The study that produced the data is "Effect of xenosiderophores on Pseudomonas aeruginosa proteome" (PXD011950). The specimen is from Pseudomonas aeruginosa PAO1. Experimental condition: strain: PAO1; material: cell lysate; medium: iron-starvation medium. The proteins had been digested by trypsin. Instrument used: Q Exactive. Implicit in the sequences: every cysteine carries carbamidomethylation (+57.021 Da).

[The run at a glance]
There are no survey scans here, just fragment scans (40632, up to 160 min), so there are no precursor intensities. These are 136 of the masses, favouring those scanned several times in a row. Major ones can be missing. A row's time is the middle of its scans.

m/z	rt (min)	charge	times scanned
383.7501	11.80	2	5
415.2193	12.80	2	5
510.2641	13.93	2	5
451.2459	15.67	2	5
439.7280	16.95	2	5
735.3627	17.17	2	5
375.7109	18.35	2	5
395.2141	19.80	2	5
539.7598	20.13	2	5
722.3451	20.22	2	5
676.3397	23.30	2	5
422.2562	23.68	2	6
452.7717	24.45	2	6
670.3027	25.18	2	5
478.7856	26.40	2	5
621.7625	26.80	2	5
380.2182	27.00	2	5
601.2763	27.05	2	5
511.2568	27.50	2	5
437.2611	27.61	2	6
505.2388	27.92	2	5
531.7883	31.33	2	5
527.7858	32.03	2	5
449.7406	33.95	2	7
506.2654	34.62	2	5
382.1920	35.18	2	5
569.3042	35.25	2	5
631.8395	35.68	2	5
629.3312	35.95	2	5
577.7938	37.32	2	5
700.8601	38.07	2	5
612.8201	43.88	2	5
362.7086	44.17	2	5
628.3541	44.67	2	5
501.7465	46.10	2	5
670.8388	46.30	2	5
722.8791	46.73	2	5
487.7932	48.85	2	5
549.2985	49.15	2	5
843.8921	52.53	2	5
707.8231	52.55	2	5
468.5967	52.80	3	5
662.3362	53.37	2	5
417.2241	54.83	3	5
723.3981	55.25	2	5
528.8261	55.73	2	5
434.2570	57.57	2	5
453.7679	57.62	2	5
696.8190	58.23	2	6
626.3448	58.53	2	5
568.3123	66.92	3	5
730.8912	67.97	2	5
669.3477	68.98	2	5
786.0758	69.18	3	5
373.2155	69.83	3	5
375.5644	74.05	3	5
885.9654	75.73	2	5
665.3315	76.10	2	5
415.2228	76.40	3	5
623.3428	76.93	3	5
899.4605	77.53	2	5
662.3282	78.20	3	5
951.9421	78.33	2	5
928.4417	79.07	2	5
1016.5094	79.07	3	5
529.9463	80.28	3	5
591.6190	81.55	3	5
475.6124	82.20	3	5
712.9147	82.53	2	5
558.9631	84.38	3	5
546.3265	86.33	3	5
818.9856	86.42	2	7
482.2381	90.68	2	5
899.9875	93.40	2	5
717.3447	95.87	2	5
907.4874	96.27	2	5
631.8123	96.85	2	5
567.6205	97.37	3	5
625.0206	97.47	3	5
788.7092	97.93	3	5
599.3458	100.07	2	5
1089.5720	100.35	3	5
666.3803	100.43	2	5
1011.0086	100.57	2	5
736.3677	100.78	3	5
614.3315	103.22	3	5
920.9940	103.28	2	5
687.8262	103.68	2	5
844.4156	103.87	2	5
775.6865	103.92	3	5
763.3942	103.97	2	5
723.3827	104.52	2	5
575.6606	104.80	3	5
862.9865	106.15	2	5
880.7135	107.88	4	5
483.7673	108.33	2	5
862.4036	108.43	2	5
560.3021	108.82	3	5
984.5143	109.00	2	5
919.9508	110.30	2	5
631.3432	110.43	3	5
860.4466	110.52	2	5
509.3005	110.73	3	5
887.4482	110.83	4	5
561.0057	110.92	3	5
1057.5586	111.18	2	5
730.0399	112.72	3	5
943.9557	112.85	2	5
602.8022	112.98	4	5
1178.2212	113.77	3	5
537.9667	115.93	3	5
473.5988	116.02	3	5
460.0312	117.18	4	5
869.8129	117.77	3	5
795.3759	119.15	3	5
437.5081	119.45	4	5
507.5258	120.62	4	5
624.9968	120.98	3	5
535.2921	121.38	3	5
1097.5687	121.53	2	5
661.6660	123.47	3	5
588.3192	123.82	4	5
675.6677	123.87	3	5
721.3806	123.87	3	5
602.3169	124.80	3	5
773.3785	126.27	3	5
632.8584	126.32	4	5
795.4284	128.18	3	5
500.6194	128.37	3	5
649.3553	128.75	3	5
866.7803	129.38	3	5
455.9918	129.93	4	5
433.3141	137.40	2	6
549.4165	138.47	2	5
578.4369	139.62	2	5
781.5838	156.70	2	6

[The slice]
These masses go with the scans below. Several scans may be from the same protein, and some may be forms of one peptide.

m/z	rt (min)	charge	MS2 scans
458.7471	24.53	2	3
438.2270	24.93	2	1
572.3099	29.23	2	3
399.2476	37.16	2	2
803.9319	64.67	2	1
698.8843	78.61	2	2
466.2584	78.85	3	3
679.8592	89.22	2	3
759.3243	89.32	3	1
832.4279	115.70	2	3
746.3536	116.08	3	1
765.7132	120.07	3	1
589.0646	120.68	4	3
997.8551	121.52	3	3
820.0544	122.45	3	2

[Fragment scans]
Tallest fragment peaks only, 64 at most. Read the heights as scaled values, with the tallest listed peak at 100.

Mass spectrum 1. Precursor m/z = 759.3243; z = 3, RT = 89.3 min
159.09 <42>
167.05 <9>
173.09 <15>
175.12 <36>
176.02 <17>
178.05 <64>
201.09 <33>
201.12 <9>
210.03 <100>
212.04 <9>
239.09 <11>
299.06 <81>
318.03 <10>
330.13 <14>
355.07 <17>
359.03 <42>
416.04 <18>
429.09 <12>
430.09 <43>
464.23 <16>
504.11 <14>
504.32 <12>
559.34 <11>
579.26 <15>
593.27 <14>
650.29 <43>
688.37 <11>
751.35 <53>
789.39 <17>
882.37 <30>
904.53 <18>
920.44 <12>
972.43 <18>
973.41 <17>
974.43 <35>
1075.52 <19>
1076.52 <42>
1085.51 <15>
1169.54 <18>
Interpretation: AEEYGSHDKTFEMTADGTMR
Confidence: fairly confident, 90%
Source protein: Isocitrate dehydrogenase [NADP] (idh, Q9I0L4)
Assigned peaks: 175.12: y1, 464.23: y4, 579.26: y5, 650.29: y6, 751.35: y7, 882.37: y8, 201.09: b2, 330.13: b3, 173.09: a2

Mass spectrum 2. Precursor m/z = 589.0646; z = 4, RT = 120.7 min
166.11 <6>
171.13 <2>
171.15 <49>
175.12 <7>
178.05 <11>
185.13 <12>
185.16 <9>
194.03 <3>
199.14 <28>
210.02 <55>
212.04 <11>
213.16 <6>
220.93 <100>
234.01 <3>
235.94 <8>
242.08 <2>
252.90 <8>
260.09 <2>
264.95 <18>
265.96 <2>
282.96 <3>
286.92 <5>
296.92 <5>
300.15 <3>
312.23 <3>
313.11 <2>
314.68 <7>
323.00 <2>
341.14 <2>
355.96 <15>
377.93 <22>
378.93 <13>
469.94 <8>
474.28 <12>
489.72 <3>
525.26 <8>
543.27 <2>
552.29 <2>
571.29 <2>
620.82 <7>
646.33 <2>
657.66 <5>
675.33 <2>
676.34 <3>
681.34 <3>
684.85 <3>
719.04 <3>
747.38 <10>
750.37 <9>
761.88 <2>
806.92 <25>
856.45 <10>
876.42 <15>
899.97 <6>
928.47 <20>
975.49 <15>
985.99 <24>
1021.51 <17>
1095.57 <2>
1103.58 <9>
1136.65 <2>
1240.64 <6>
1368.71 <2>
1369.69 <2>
Interpretation: VVLADGSVLMQHKVETGDIWR
Confidence: confident, 99%
Source protein: Isocitrate dehydrogenase [NADP] (idh, Q9I0L4)
Assigned peaks: 175.12: y1, 474.28: y3, 646.33: y5, 747.38: y6, 876.42: y7, 975.49: y8, 1103.58: y9, 552.29: y9++, 1240.64: y10, 620.82: y10++, 1368.71: y11, 684.85: y11++, 750.37: y12++, 806.92: y13++, 856.45: y14++, 899.97: y15++, 928.47: y16++, 985.99: y17++, 657.66: y17+++, 1021.51: y18++, 681.34: y18+++, 719.04: y19+++, 199.14: b2, 312.23: b3, 676.34: y11-NH3++, 171.15: a2, 185.13: int(LA), 185.16: int(VL-CO), 213.16: int(VL), 242.08: int(DGS-H2O), 260.09: int(DGS), 300.15: int(LAD), 525.26: int(MQHK)

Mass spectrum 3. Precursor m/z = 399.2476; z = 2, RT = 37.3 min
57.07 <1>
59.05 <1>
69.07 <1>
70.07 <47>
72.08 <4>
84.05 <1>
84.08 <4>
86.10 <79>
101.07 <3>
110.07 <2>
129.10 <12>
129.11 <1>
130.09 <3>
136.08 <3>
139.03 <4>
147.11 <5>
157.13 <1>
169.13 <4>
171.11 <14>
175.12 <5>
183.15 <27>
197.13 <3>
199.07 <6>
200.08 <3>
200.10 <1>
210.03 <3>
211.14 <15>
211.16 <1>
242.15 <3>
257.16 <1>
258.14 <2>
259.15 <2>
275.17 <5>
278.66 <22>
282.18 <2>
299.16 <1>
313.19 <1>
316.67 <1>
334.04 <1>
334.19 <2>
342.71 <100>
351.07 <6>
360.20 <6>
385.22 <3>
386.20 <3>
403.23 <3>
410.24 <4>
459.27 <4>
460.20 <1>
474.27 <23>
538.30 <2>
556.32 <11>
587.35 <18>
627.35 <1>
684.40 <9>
Interpretation: LPLAQQK
Confidence: confident, 98%
Source protein: PvdJ (pvdJ, Q5DIV8)
Assigned peaks: 147.11: y1, 275.17: y2, 403.23: y3, 474.27: y4, 587.35: y5, 342.71: y6++, 211.14: b2, 129.10: y1-H2O, 130.09: y1-NH3, 257.16: y2-H2O, 258.14: y2-NH3, 385.22: y3-H2O, 386.20: y3-NH3, 334.19: y6-NH3++, 183.15: a2, 200.10: int(AQ), 282.18: int(PLA), 313.19: int(LAQ), 410.24: int(PLAQ), 538.30: int(PLAQQ), 70.07: immonium P, 84.05: immonium Q-NH3, 84.08: immonium K-NH3, 86.10: immonium L/I, 101.07: immonium Q
Further peaks fit a co-eluting peptide: IGAPVANR (2+, m/z 399.23): 171.11: b2, 175.12: y1, 242.15: b3, 360.20: y3, 459.27: y4, 556.32: y5, 627.35: y6

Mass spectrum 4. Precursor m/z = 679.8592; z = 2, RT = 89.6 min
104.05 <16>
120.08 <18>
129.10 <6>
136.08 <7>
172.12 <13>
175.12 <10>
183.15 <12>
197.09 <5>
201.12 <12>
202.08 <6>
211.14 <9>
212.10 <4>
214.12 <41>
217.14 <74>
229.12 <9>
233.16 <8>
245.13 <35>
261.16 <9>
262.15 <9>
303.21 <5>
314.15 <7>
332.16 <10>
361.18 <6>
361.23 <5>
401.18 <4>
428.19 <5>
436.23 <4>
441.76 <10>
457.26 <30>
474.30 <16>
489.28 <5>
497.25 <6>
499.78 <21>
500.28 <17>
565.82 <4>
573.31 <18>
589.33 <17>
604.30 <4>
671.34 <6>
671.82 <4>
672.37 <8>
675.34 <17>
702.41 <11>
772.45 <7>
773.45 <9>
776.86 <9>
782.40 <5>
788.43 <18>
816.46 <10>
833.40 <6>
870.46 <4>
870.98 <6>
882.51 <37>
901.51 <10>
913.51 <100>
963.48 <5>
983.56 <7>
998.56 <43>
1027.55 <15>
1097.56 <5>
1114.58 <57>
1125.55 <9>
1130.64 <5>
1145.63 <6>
Interpretation: MLSNPNLDLVSR
Confidence: confident, 99%
Source protein: PvdJ (pvdJ, Q5DIV8)
Assigned peaks: 175.12: y1, 262.15: y2, 474.30: y4, 589.33: y5, 702.41: y6, 816.46: y7, 913.51: y8, 457.26: y8++, 1027.55: y9, 1114.58: y10, 245.13: b2, 332.16: b3, 1097.56: b10, 314.15: b3-H2O, 428.19: b4-H2O, 217.14: a2, 671.34: prec-NH3++, 201.12: int(LS), 202.08: int(SN), 212.10: int(NP), 229.12: int(LD), 104.05: immonium M

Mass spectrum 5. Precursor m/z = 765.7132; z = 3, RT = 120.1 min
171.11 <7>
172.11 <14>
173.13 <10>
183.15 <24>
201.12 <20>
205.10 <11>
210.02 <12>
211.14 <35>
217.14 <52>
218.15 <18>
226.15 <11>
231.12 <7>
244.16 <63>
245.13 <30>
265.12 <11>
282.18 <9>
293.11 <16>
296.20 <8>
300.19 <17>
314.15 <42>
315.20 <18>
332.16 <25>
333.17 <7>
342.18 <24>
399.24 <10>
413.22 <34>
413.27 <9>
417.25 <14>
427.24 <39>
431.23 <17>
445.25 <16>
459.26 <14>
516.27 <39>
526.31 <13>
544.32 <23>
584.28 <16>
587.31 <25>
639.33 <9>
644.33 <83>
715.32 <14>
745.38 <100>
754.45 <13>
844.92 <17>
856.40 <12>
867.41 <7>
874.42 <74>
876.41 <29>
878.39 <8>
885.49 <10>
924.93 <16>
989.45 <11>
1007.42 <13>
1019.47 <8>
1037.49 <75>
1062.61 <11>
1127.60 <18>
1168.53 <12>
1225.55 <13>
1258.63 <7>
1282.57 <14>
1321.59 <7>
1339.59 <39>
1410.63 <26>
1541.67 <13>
Interpretation: MLSIVPLMAGGGMYETGAGGSAPK
Confidence: confident, 99%
Source protein: Isocitrate dehydrogenase [NADP] (idh, Q9I0L4)
Assigned peaks: 244.16: y2, 315.20: y3, 459.26: y5, 587.31: y7, 644.33: y8, 745.38: y9, 874.42: y10, 1037.49: y11, 1168.53: y12, 1225.55: y13, 1282.57: y14, 1339.59: y15, 1410.63: y16, 1541.67: y17, 876.41: y19++, 245.13: b2, 332.16: b3, 445.25: b4, 544.32: b5, 754.45: b7, 885.49: b8, 1127.60: b12, 1258.63: b13, 226.15: y2-H2O, 1019.47: y11-H2O, 1321.59: y15-H2O, 314.15: b3-H2O, 427.24: b4-H2O, 526.31: b5-H2O, 217.14: a2, 417.25: a4, 173.13: int(LS-CO), 183.15: int(PL-CO), 201.12: int(LS), 211.14: int(PL), 265.12: int(YE-CO), 282.18: int(SIV-H2O), 293.11: int(YE), 300.19: int(SIV), 342.18: int(PLM), 413.22: int(PLMA), 413.27: int(LSIV)

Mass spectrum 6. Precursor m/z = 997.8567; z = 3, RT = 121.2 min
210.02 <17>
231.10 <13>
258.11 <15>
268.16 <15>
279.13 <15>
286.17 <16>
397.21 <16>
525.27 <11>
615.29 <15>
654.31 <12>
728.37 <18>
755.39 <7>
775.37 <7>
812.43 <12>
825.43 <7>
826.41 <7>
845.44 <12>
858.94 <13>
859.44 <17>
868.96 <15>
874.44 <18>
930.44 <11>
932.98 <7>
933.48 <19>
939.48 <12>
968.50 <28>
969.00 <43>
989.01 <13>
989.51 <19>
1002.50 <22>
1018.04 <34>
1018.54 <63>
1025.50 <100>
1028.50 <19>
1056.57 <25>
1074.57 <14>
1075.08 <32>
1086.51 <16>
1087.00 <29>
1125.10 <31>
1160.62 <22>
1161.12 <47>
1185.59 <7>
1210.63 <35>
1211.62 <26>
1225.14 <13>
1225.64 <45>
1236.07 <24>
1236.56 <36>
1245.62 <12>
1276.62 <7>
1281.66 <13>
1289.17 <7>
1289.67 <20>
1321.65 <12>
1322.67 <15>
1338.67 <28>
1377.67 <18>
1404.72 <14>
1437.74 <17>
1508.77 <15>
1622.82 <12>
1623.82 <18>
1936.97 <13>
Interpretation: ALTEQEATIVAELNAVQGKPAEIGGYYR
Confidence: confident, 99%
Source protein: Isocitrate dehydrogenase [NADP] (idh, Q9I0L4)
Assigned peaks: 615.29: y5, 728.37: y6, 1025.50: y9, 1210.63: y11, 1338.67: y12, 1437.74: y13, 1508.77: y14, 1622.82: y15, 932.98: y17++, 968.50: y18++, 1018.04: y19++, 1074.57: y20++, 1125.10: y21++, 1160.62: y22++, 1225.14: y23++, 1289.17: y24++, 286.17: b3, 1056.57: b10, 1321.65: y12-NH3, 859.44: y16-H2O++, 268.16: b3-H2O, 397.21: b4-H2O, 525.27: b5-H2O, 654.31: b6-H2O, 826.41: b8-H2O, 939.48: b9-H2O, 231.10: int(TE), 258.11: int(EQ), 969.00: y18++ M+1, 1018.54: y19++ M+1, 1075.08: y20++ M+1, 1161.12: y22++ M+1, 1623.82: y15 M+1

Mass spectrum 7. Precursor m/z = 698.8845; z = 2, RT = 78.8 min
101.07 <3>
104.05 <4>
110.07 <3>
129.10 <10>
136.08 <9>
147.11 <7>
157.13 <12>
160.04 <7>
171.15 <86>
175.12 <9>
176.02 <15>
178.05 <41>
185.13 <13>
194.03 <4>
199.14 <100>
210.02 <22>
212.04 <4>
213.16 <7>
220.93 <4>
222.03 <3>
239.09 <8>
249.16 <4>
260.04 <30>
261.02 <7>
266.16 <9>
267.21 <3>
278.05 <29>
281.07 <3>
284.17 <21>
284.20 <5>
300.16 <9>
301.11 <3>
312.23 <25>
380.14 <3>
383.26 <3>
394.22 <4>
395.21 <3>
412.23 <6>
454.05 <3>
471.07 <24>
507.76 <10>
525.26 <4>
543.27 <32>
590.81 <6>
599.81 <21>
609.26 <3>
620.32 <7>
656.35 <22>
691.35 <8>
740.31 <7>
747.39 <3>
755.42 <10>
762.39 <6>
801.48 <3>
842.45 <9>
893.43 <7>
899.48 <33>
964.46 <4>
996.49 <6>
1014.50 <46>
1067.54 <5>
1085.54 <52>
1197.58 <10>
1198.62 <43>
Against scan 2, this peptide measures about 956.47 Da lighter. The peaks in common include that scan's b2 and b3. Moved by the same mass, divided by the ion's charge: scan 2's y9 to 147.11 (y1 here), y10 to 284.17 (y2 here), y11 to 412.23 (y3 here), y17++ to 507.76 (y9++ here).
Interpretation: VVLADGSVLMQHK
Confidence: confident, 99%
Source protein: Isocitrate dehydrogenase [NADP] (idh, Q9I0L4)
Assigned peaks: 147.11: y1, 284.17: y2, 412.23: y3, 543.27: y4, 656.35: y5, 755.42: y6, 842.45: y7, 899.48: y8, 1014.50: y9, 507.76: y9++, 1085.54: y10, 1198.62: y11, 599.81: y11++, 199.14: b2, 312.23: b3, 383.26: b4, 129.10: y1-H2O, 266.16: y2-H2O, 394.22: y3-H2O, 395.21: y3-NH3, 525.26: y4-H2O, 996.49: y9-H2O, 590.81: y11-H2O++, 171.15: a2, 157.13: int(LA-CO), 185.13: int(LA), 213.16: int(VL), 284.20: int(VLA), 300.16: int(LAD), 101.07: immonium Q, 104.05: immonium M, 110.07: immonium H

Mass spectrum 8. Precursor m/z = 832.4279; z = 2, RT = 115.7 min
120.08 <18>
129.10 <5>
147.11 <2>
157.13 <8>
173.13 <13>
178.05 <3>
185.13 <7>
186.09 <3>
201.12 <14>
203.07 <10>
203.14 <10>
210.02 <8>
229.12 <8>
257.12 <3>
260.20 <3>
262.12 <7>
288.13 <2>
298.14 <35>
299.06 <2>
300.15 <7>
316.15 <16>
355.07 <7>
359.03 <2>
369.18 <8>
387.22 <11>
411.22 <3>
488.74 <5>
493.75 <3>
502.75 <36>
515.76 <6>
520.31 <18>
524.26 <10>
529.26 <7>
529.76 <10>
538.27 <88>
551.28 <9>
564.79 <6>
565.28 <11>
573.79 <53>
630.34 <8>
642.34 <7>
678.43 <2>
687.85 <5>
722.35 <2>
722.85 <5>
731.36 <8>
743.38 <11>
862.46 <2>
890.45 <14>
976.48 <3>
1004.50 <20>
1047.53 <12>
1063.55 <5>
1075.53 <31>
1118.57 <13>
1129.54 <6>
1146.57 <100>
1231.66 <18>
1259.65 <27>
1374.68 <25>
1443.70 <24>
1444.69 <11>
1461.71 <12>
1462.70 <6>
Interpretation: VMRPSATFNAAIDSLA
Confidence: confident, 99%
Source protein: Isocitrate dehydrogenase [NADP] (idh, Q9I0L4)
Assigned peaks: 203.14: y2, 642.34: b6, 743.38: b7, 890.45: b8, 1004.50: b9, 502.75: b9++, 1075.53: b10, 538.27: b10++, 1146.57: b11, 573.79: b11++, 1259.65: b12, 630.34: b12++, 1374.68: b13, 687.85: b13++, 1461.71: b14, 731.36: b14++, 185.13: y2-H2O, 493.75: b9-H2O++, 529.26: b10-H2O++, 529.76: b10-NH3++, 1129.54: b11-NH3, 564.79: b11-H2O++, 565.28: b11-NH3++, 1443.70: b14-H2O, 1444.69: b14-NH3, 722.35: b14-H2O++, 722.85: b14-NH3++, 862.46: a8, 1118.57: a11, 1231.66: a12, 173.13: int(SL-CO), 186.09: int(NA), 201.12: int(SL), 203.07: int(DS), 229.12: int(ID), 257.12: int(NAA), 262.12: int(FN), 298.14: int(IDS-H2O), 300.15: int(AID), 316.15: int(IDS), 120.08: immonium F

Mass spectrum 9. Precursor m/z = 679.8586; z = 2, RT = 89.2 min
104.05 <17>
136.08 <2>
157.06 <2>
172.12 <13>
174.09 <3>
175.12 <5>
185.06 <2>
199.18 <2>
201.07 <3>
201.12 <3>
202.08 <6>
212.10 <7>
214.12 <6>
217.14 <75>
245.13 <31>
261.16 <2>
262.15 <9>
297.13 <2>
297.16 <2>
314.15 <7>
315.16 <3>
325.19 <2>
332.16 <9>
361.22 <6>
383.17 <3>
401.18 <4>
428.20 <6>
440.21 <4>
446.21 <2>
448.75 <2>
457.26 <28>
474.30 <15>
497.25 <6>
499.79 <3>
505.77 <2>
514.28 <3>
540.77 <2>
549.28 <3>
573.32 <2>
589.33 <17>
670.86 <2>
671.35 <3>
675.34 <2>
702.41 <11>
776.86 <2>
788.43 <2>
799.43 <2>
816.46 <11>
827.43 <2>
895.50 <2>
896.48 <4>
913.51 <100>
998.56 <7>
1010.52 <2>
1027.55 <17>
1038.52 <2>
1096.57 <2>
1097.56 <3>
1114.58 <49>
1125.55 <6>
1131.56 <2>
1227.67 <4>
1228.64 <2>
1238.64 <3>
The same precursor as scan 4 and at about the same time. Shared peaks include that scan's y4, y5, y6, y7, y8, y8++, y9 and y10.
Interpretation: MLSNPNLDLVSR
Confidence: confident, 99%
Source protein: PvdJ (pvdJ, Q5DIV8)
Assigned peaks: 175.12: y1, 262.15: y2, 361.22: y3, 474.30: y4, 589.33: y5, 702.41: y6, 816.46: y7, 913.51: y8, 457.26: y8++, 1027.55: y9, 514.28: y9++, 1114.58: y10, 1227.67: y11, 245.13: b2, 332.16: b3, 446.21: b4, 1097.56: b10, 799.43: y7-NH3, 895.50: y8-H2O, 896.48: y8-NH3, 448.75: y8-NH3++, 1010.52: y9-NH3, 505.77: y9-NH3++, 1096.57: y10-H2O, 549.28: y10-NH3++, 314.15: b3-H2O, 428.20: b4-H2O, 217.14: a2, 671.35: prec-NH3++, 174.09: int(SN-CO), 201.12: int(LS), 202.08: int(SN), 212.10: int(NP), 297.16: int(LSN-H2O), 315.16: int(LSN), 325.19: int(PNL), 440.21: int(PNLD), 104.05: immonium M

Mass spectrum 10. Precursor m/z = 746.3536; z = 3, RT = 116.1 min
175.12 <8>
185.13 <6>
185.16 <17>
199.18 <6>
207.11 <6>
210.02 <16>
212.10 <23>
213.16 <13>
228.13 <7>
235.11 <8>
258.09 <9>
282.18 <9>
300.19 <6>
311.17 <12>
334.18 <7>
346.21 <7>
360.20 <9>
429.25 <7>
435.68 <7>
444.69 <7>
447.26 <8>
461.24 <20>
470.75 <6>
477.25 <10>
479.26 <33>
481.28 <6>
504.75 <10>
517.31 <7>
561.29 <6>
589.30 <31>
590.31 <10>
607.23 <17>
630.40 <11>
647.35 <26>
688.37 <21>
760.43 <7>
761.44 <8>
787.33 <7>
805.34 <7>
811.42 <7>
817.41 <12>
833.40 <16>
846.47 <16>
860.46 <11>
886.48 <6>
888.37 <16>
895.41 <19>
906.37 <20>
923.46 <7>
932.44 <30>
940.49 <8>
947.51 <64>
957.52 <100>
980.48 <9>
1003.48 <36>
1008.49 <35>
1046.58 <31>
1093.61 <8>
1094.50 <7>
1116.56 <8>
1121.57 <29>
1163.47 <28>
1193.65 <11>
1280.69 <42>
Interpretation: TN[+0.9840]GAFDPTTMGSVPNVGLMAQK
Confidence: fairly confident, 85%
Lower-ranked matches: none of these (doubtful, 15%)
Source protein: Isocitrate dehydrogenase [NADP] (idh, Q9I0L4)
Assigned peaks: 346.21: y3, 477.25: y4, 647.35: y6, 860.46: y8, 957.52: y9, 479.26: y9++, 607.23: b6, 805.34: b8, 906.37: b9, 940.49: y9-NH3, 470.75: y9-NH3++, 787.33: b8-H2O, 888.37: b9-H2O, 1163.47: b12-H2O, 311.17: int(VPN), 481.28: int(PNVGL)

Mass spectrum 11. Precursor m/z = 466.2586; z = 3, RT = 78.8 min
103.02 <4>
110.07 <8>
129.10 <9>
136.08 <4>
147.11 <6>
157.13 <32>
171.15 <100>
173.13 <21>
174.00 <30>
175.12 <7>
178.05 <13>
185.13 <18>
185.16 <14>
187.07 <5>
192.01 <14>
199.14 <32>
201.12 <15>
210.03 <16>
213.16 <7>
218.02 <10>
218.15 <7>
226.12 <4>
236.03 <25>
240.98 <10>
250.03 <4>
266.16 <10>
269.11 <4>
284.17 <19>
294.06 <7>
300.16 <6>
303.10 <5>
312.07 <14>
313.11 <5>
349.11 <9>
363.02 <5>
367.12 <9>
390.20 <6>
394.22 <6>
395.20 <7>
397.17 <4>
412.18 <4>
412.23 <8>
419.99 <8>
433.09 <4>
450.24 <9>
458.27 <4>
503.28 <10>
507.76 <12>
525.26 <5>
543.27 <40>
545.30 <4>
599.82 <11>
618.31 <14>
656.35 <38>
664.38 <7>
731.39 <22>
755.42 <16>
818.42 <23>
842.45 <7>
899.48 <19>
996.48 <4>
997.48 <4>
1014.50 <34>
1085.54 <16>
The same neutral mass as scan 7, in a different charge state and at about the same time. Recurring here: scan 7's y5, y6, y7, y8, y9, y9++, y10 and y11++.
Interpretation: VVLADGSVLMQHK
Confidence: confident, 99%
Source protein: Isocitrate dehydrogenase [NADP] (idh, Q9I0L4)
Assigned peaks: 147.11: y1, 284.17: y2, 412.23: y3, 543.27: y4, 656.35: y5, 755.42: y6, 842.45: y7, 899.48: y8, 450.24: y8++, 1014.50: y9, 507.76: y9++, 1085.54: y10, 599.82: y11++, 199.14: b2, 129.10: y1-H2O, 266.16: y2-H2O, 394.22: y3-H2O, 395.20: y3-NH3, 525.26: y4-H2O, 996.48: y9-H2O, 997.48: y9-NH3, 171.15: a2, 157.13: int(LA-CO), 185.13: int(LA), 185.16: int(VL-CO), 187.07: int(AD), 213.16: int(VL), 300.16: int(LAD), 397.17: int(MQH), 110.07: immonium H

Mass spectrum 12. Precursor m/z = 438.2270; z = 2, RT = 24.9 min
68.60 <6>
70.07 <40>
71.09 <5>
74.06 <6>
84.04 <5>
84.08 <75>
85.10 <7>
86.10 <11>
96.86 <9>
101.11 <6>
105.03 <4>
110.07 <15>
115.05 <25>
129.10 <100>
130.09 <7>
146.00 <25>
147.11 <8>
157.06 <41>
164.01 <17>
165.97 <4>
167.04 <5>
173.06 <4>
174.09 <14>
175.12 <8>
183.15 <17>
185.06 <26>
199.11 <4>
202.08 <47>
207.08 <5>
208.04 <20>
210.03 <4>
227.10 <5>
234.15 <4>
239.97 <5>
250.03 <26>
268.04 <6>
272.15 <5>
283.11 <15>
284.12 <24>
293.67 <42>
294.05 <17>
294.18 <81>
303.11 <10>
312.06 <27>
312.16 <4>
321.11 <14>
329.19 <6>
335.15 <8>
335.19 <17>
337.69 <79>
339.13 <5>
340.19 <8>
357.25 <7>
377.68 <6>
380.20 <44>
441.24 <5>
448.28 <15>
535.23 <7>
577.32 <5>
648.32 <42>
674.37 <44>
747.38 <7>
Interpretation: SNPELTSK
Confidence: confident, 99%
Source protein: Isocitrate dehydrogenase [NADP] (idh, Q9I0L4)
Assigned peaks: 147.11: y1, 234.15: y2, 335.19: y3, 448.28: y4, 577.32: y5, 674.37: y6, 337.69: y6++, 202.08: b2, 129.10: y1-H2O, 130.09: y1-NH3, 185.06: b2-NH3, 174.09: a2, 340.19: int(PEL), 441.24: int(PELT), 70.07: immonium P, 74.06: immonium T, 84.04: immonium E-H2O, 84.08: immonium K-NH3, 86.10: immonium L/I, 101.11: immonium K

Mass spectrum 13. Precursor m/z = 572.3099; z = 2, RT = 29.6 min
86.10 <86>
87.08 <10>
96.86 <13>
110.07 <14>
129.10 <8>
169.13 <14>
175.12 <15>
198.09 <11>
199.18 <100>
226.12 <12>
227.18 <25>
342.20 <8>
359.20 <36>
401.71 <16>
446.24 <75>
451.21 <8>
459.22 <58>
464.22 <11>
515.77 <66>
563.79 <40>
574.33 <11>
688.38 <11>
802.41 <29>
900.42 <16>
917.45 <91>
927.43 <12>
Interpretation: LLDNNKSPSR
Confidence: confident, 99%
Source protein: Isocitrate dehydrogenase [NADP] (idh, Q9I0L4)
Assigned peaks: 175.12: y1, 359.20: y3, 446.24: y4, 574.33: y5, 688.38: y6, 802.41: y7, 401.71: y7++, 917.45: y8, 459.22: y8++, 515.77: y9++, 227.18: b2, 342.20: b3, 900.42: y8-NH3, 199.18: a2, 563.79: prec-NH3++, 86.10: immonium L/I

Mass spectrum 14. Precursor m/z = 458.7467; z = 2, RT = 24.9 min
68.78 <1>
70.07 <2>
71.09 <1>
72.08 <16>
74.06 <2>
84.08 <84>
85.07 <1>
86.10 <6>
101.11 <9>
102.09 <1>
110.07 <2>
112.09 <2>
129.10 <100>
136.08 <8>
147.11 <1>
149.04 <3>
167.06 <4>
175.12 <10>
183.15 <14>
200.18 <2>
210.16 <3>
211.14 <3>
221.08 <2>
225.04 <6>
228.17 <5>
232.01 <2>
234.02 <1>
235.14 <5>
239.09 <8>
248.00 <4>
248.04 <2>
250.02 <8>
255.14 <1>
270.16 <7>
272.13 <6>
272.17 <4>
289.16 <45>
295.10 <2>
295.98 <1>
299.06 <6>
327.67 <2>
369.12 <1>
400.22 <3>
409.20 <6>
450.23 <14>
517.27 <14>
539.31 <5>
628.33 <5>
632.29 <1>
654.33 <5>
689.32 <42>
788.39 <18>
Interpretation: KVGDIDNR
Confidence: confident, 99%
Source protein: Isocitrate dehydrogenase [NADP] (idh, Q9I0L4)
Assigned peaks: 175.12: y1, 289.16: y2, 517.27: y4, 689.32: y6, 788.39: y7, 228.17: b2, 400.22: b4, 628.33: b6, 272.13: y2-NH3, 210.16: b2-H2O, 211.14: b2-NH3, 101.11: a1, 200.18: a2, 450.23: prec-NH3++, 72.08: immonium V, 84.08: immonium K-NH3, 86.10: immonium L/I, 112.09: immonium R-NH3

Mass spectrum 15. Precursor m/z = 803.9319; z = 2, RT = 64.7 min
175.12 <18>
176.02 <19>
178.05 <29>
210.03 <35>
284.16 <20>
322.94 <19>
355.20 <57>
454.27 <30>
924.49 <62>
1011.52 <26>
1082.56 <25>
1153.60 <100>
Interpretation: SPVAVAASPVSHESIR
Confidence: fairly confident, 90%
Source protein: Type II secretion system protein N (xcpP, Q51575)
Assigned peaks: 175.12: y1, 924.49: y8, 1011.52: y9, 1082.56: y10, 1153.60: y11, 284.16: b3, 355.20: b4, 454.27: b5

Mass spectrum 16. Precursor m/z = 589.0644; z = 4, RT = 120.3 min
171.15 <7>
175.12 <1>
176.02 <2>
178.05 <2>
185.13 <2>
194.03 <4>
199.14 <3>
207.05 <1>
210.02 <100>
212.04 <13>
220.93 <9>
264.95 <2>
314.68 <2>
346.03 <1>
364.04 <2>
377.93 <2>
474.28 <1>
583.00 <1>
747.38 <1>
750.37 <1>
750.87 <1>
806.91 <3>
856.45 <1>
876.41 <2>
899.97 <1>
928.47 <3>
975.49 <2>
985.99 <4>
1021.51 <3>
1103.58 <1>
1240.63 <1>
The same precursor as scan 2 and at about the same time. Shared peaks include scan 2's y10, y12++, y13++, y14++, y15++, y16++, y17++ and y18++.
Interpretation: VVLADGSVLMQHKVETGDIWR
Confidence: confident, 99%
Source protein: Isocitrate dehydrogenase [NADP] (idh, Q9I0L4)
Assigned peaks: 175.12: y1, 474.28: y3, 747.38: y6, 876.41: y7, 975.49: y8, 1103.58: y9, 1240.63: y10, 750.37: y12++, 806.91: y13++, 856.45: y14++, 899.97: y15++, 928.47: y16++, 985.99: y17++, 1021.51: y18++, 199.14: b2, 171.15: a2, 750.87: y12++ M+1

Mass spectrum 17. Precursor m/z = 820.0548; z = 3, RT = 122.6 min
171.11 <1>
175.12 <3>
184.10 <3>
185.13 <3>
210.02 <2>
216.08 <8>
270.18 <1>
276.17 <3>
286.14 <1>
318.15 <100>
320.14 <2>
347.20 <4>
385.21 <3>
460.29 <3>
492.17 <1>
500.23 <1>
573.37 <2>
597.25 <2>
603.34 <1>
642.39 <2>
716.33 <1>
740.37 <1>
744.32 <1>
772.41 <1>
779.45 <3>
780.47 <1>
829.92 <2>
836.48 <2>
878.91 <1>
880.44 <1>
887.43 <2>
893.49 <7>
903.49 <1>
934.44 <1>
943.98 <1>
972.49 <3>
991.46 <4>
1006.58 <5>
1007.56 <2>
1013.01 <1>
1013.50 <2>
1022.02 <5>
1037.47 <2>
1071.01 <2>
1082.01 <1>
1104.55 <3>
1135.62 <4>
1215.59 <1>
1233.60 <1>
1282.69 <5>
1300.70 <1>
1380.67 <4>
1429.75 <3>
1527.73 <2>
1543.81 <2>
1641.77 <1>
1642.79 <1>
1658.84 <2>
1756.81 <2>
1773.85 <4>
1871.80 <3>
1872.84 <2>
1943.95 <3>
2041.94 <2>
Interpretation: no peptide assigned

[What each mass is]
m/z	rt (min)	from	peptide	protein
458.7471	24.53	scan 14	KVGDIDNR	idh
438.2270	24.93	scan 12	SNPELTSK	idh
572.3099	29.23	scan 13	LLDNNKSPSR	idh
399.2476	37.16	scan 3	LPLAQQK	pvdJ
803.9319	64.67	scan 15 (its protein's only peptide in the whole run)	SPVAVAASPVSHESIR	xcpP (rests on one peptide)
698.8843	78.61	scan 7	VVLADGSVLMQHK	idh
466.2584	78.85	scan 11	VVLADGSVLMQHK	idh
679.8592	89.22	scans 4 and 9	MLSNPNLDLVSR	pvdJ
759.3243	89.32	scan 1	AEEYGSHDKTFEMTADGTMR	idh
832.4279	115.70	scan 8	VMRPSATFNAAIDSLA	idh
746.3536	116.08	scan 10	TN[+0.9840]GAFDPTTMGSVPNVGLMAQK	idh
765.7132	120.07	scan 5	MLSIVPLMAGGGMYETGAGGSAPK	idh
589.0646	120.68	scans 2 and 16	VVLADGSVLMQHKVETGDIWR	idh
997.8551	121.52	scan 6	ALTEQEATIVAELNAVQGKPAEIGGYYR	idh
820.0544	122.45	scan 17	unknown	-

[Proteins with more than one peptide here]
- Scans 1, 2, 5, 6, 7, 8, 10, 11, 12, 13, 14 and 16: 10 peptides of Isocitrate dehydrogenase [NADP] (idh, Q9I0L4). These scans cover residues 395-457, 565-588, 640-657 and 690-741 of its 741 residues.
- Scans 3, 4 and 9: 2 peptides of PvdJ (pvdJ, Q5DIV8). These scans cover residues 1-12 and 16-22 of its 2189 residues.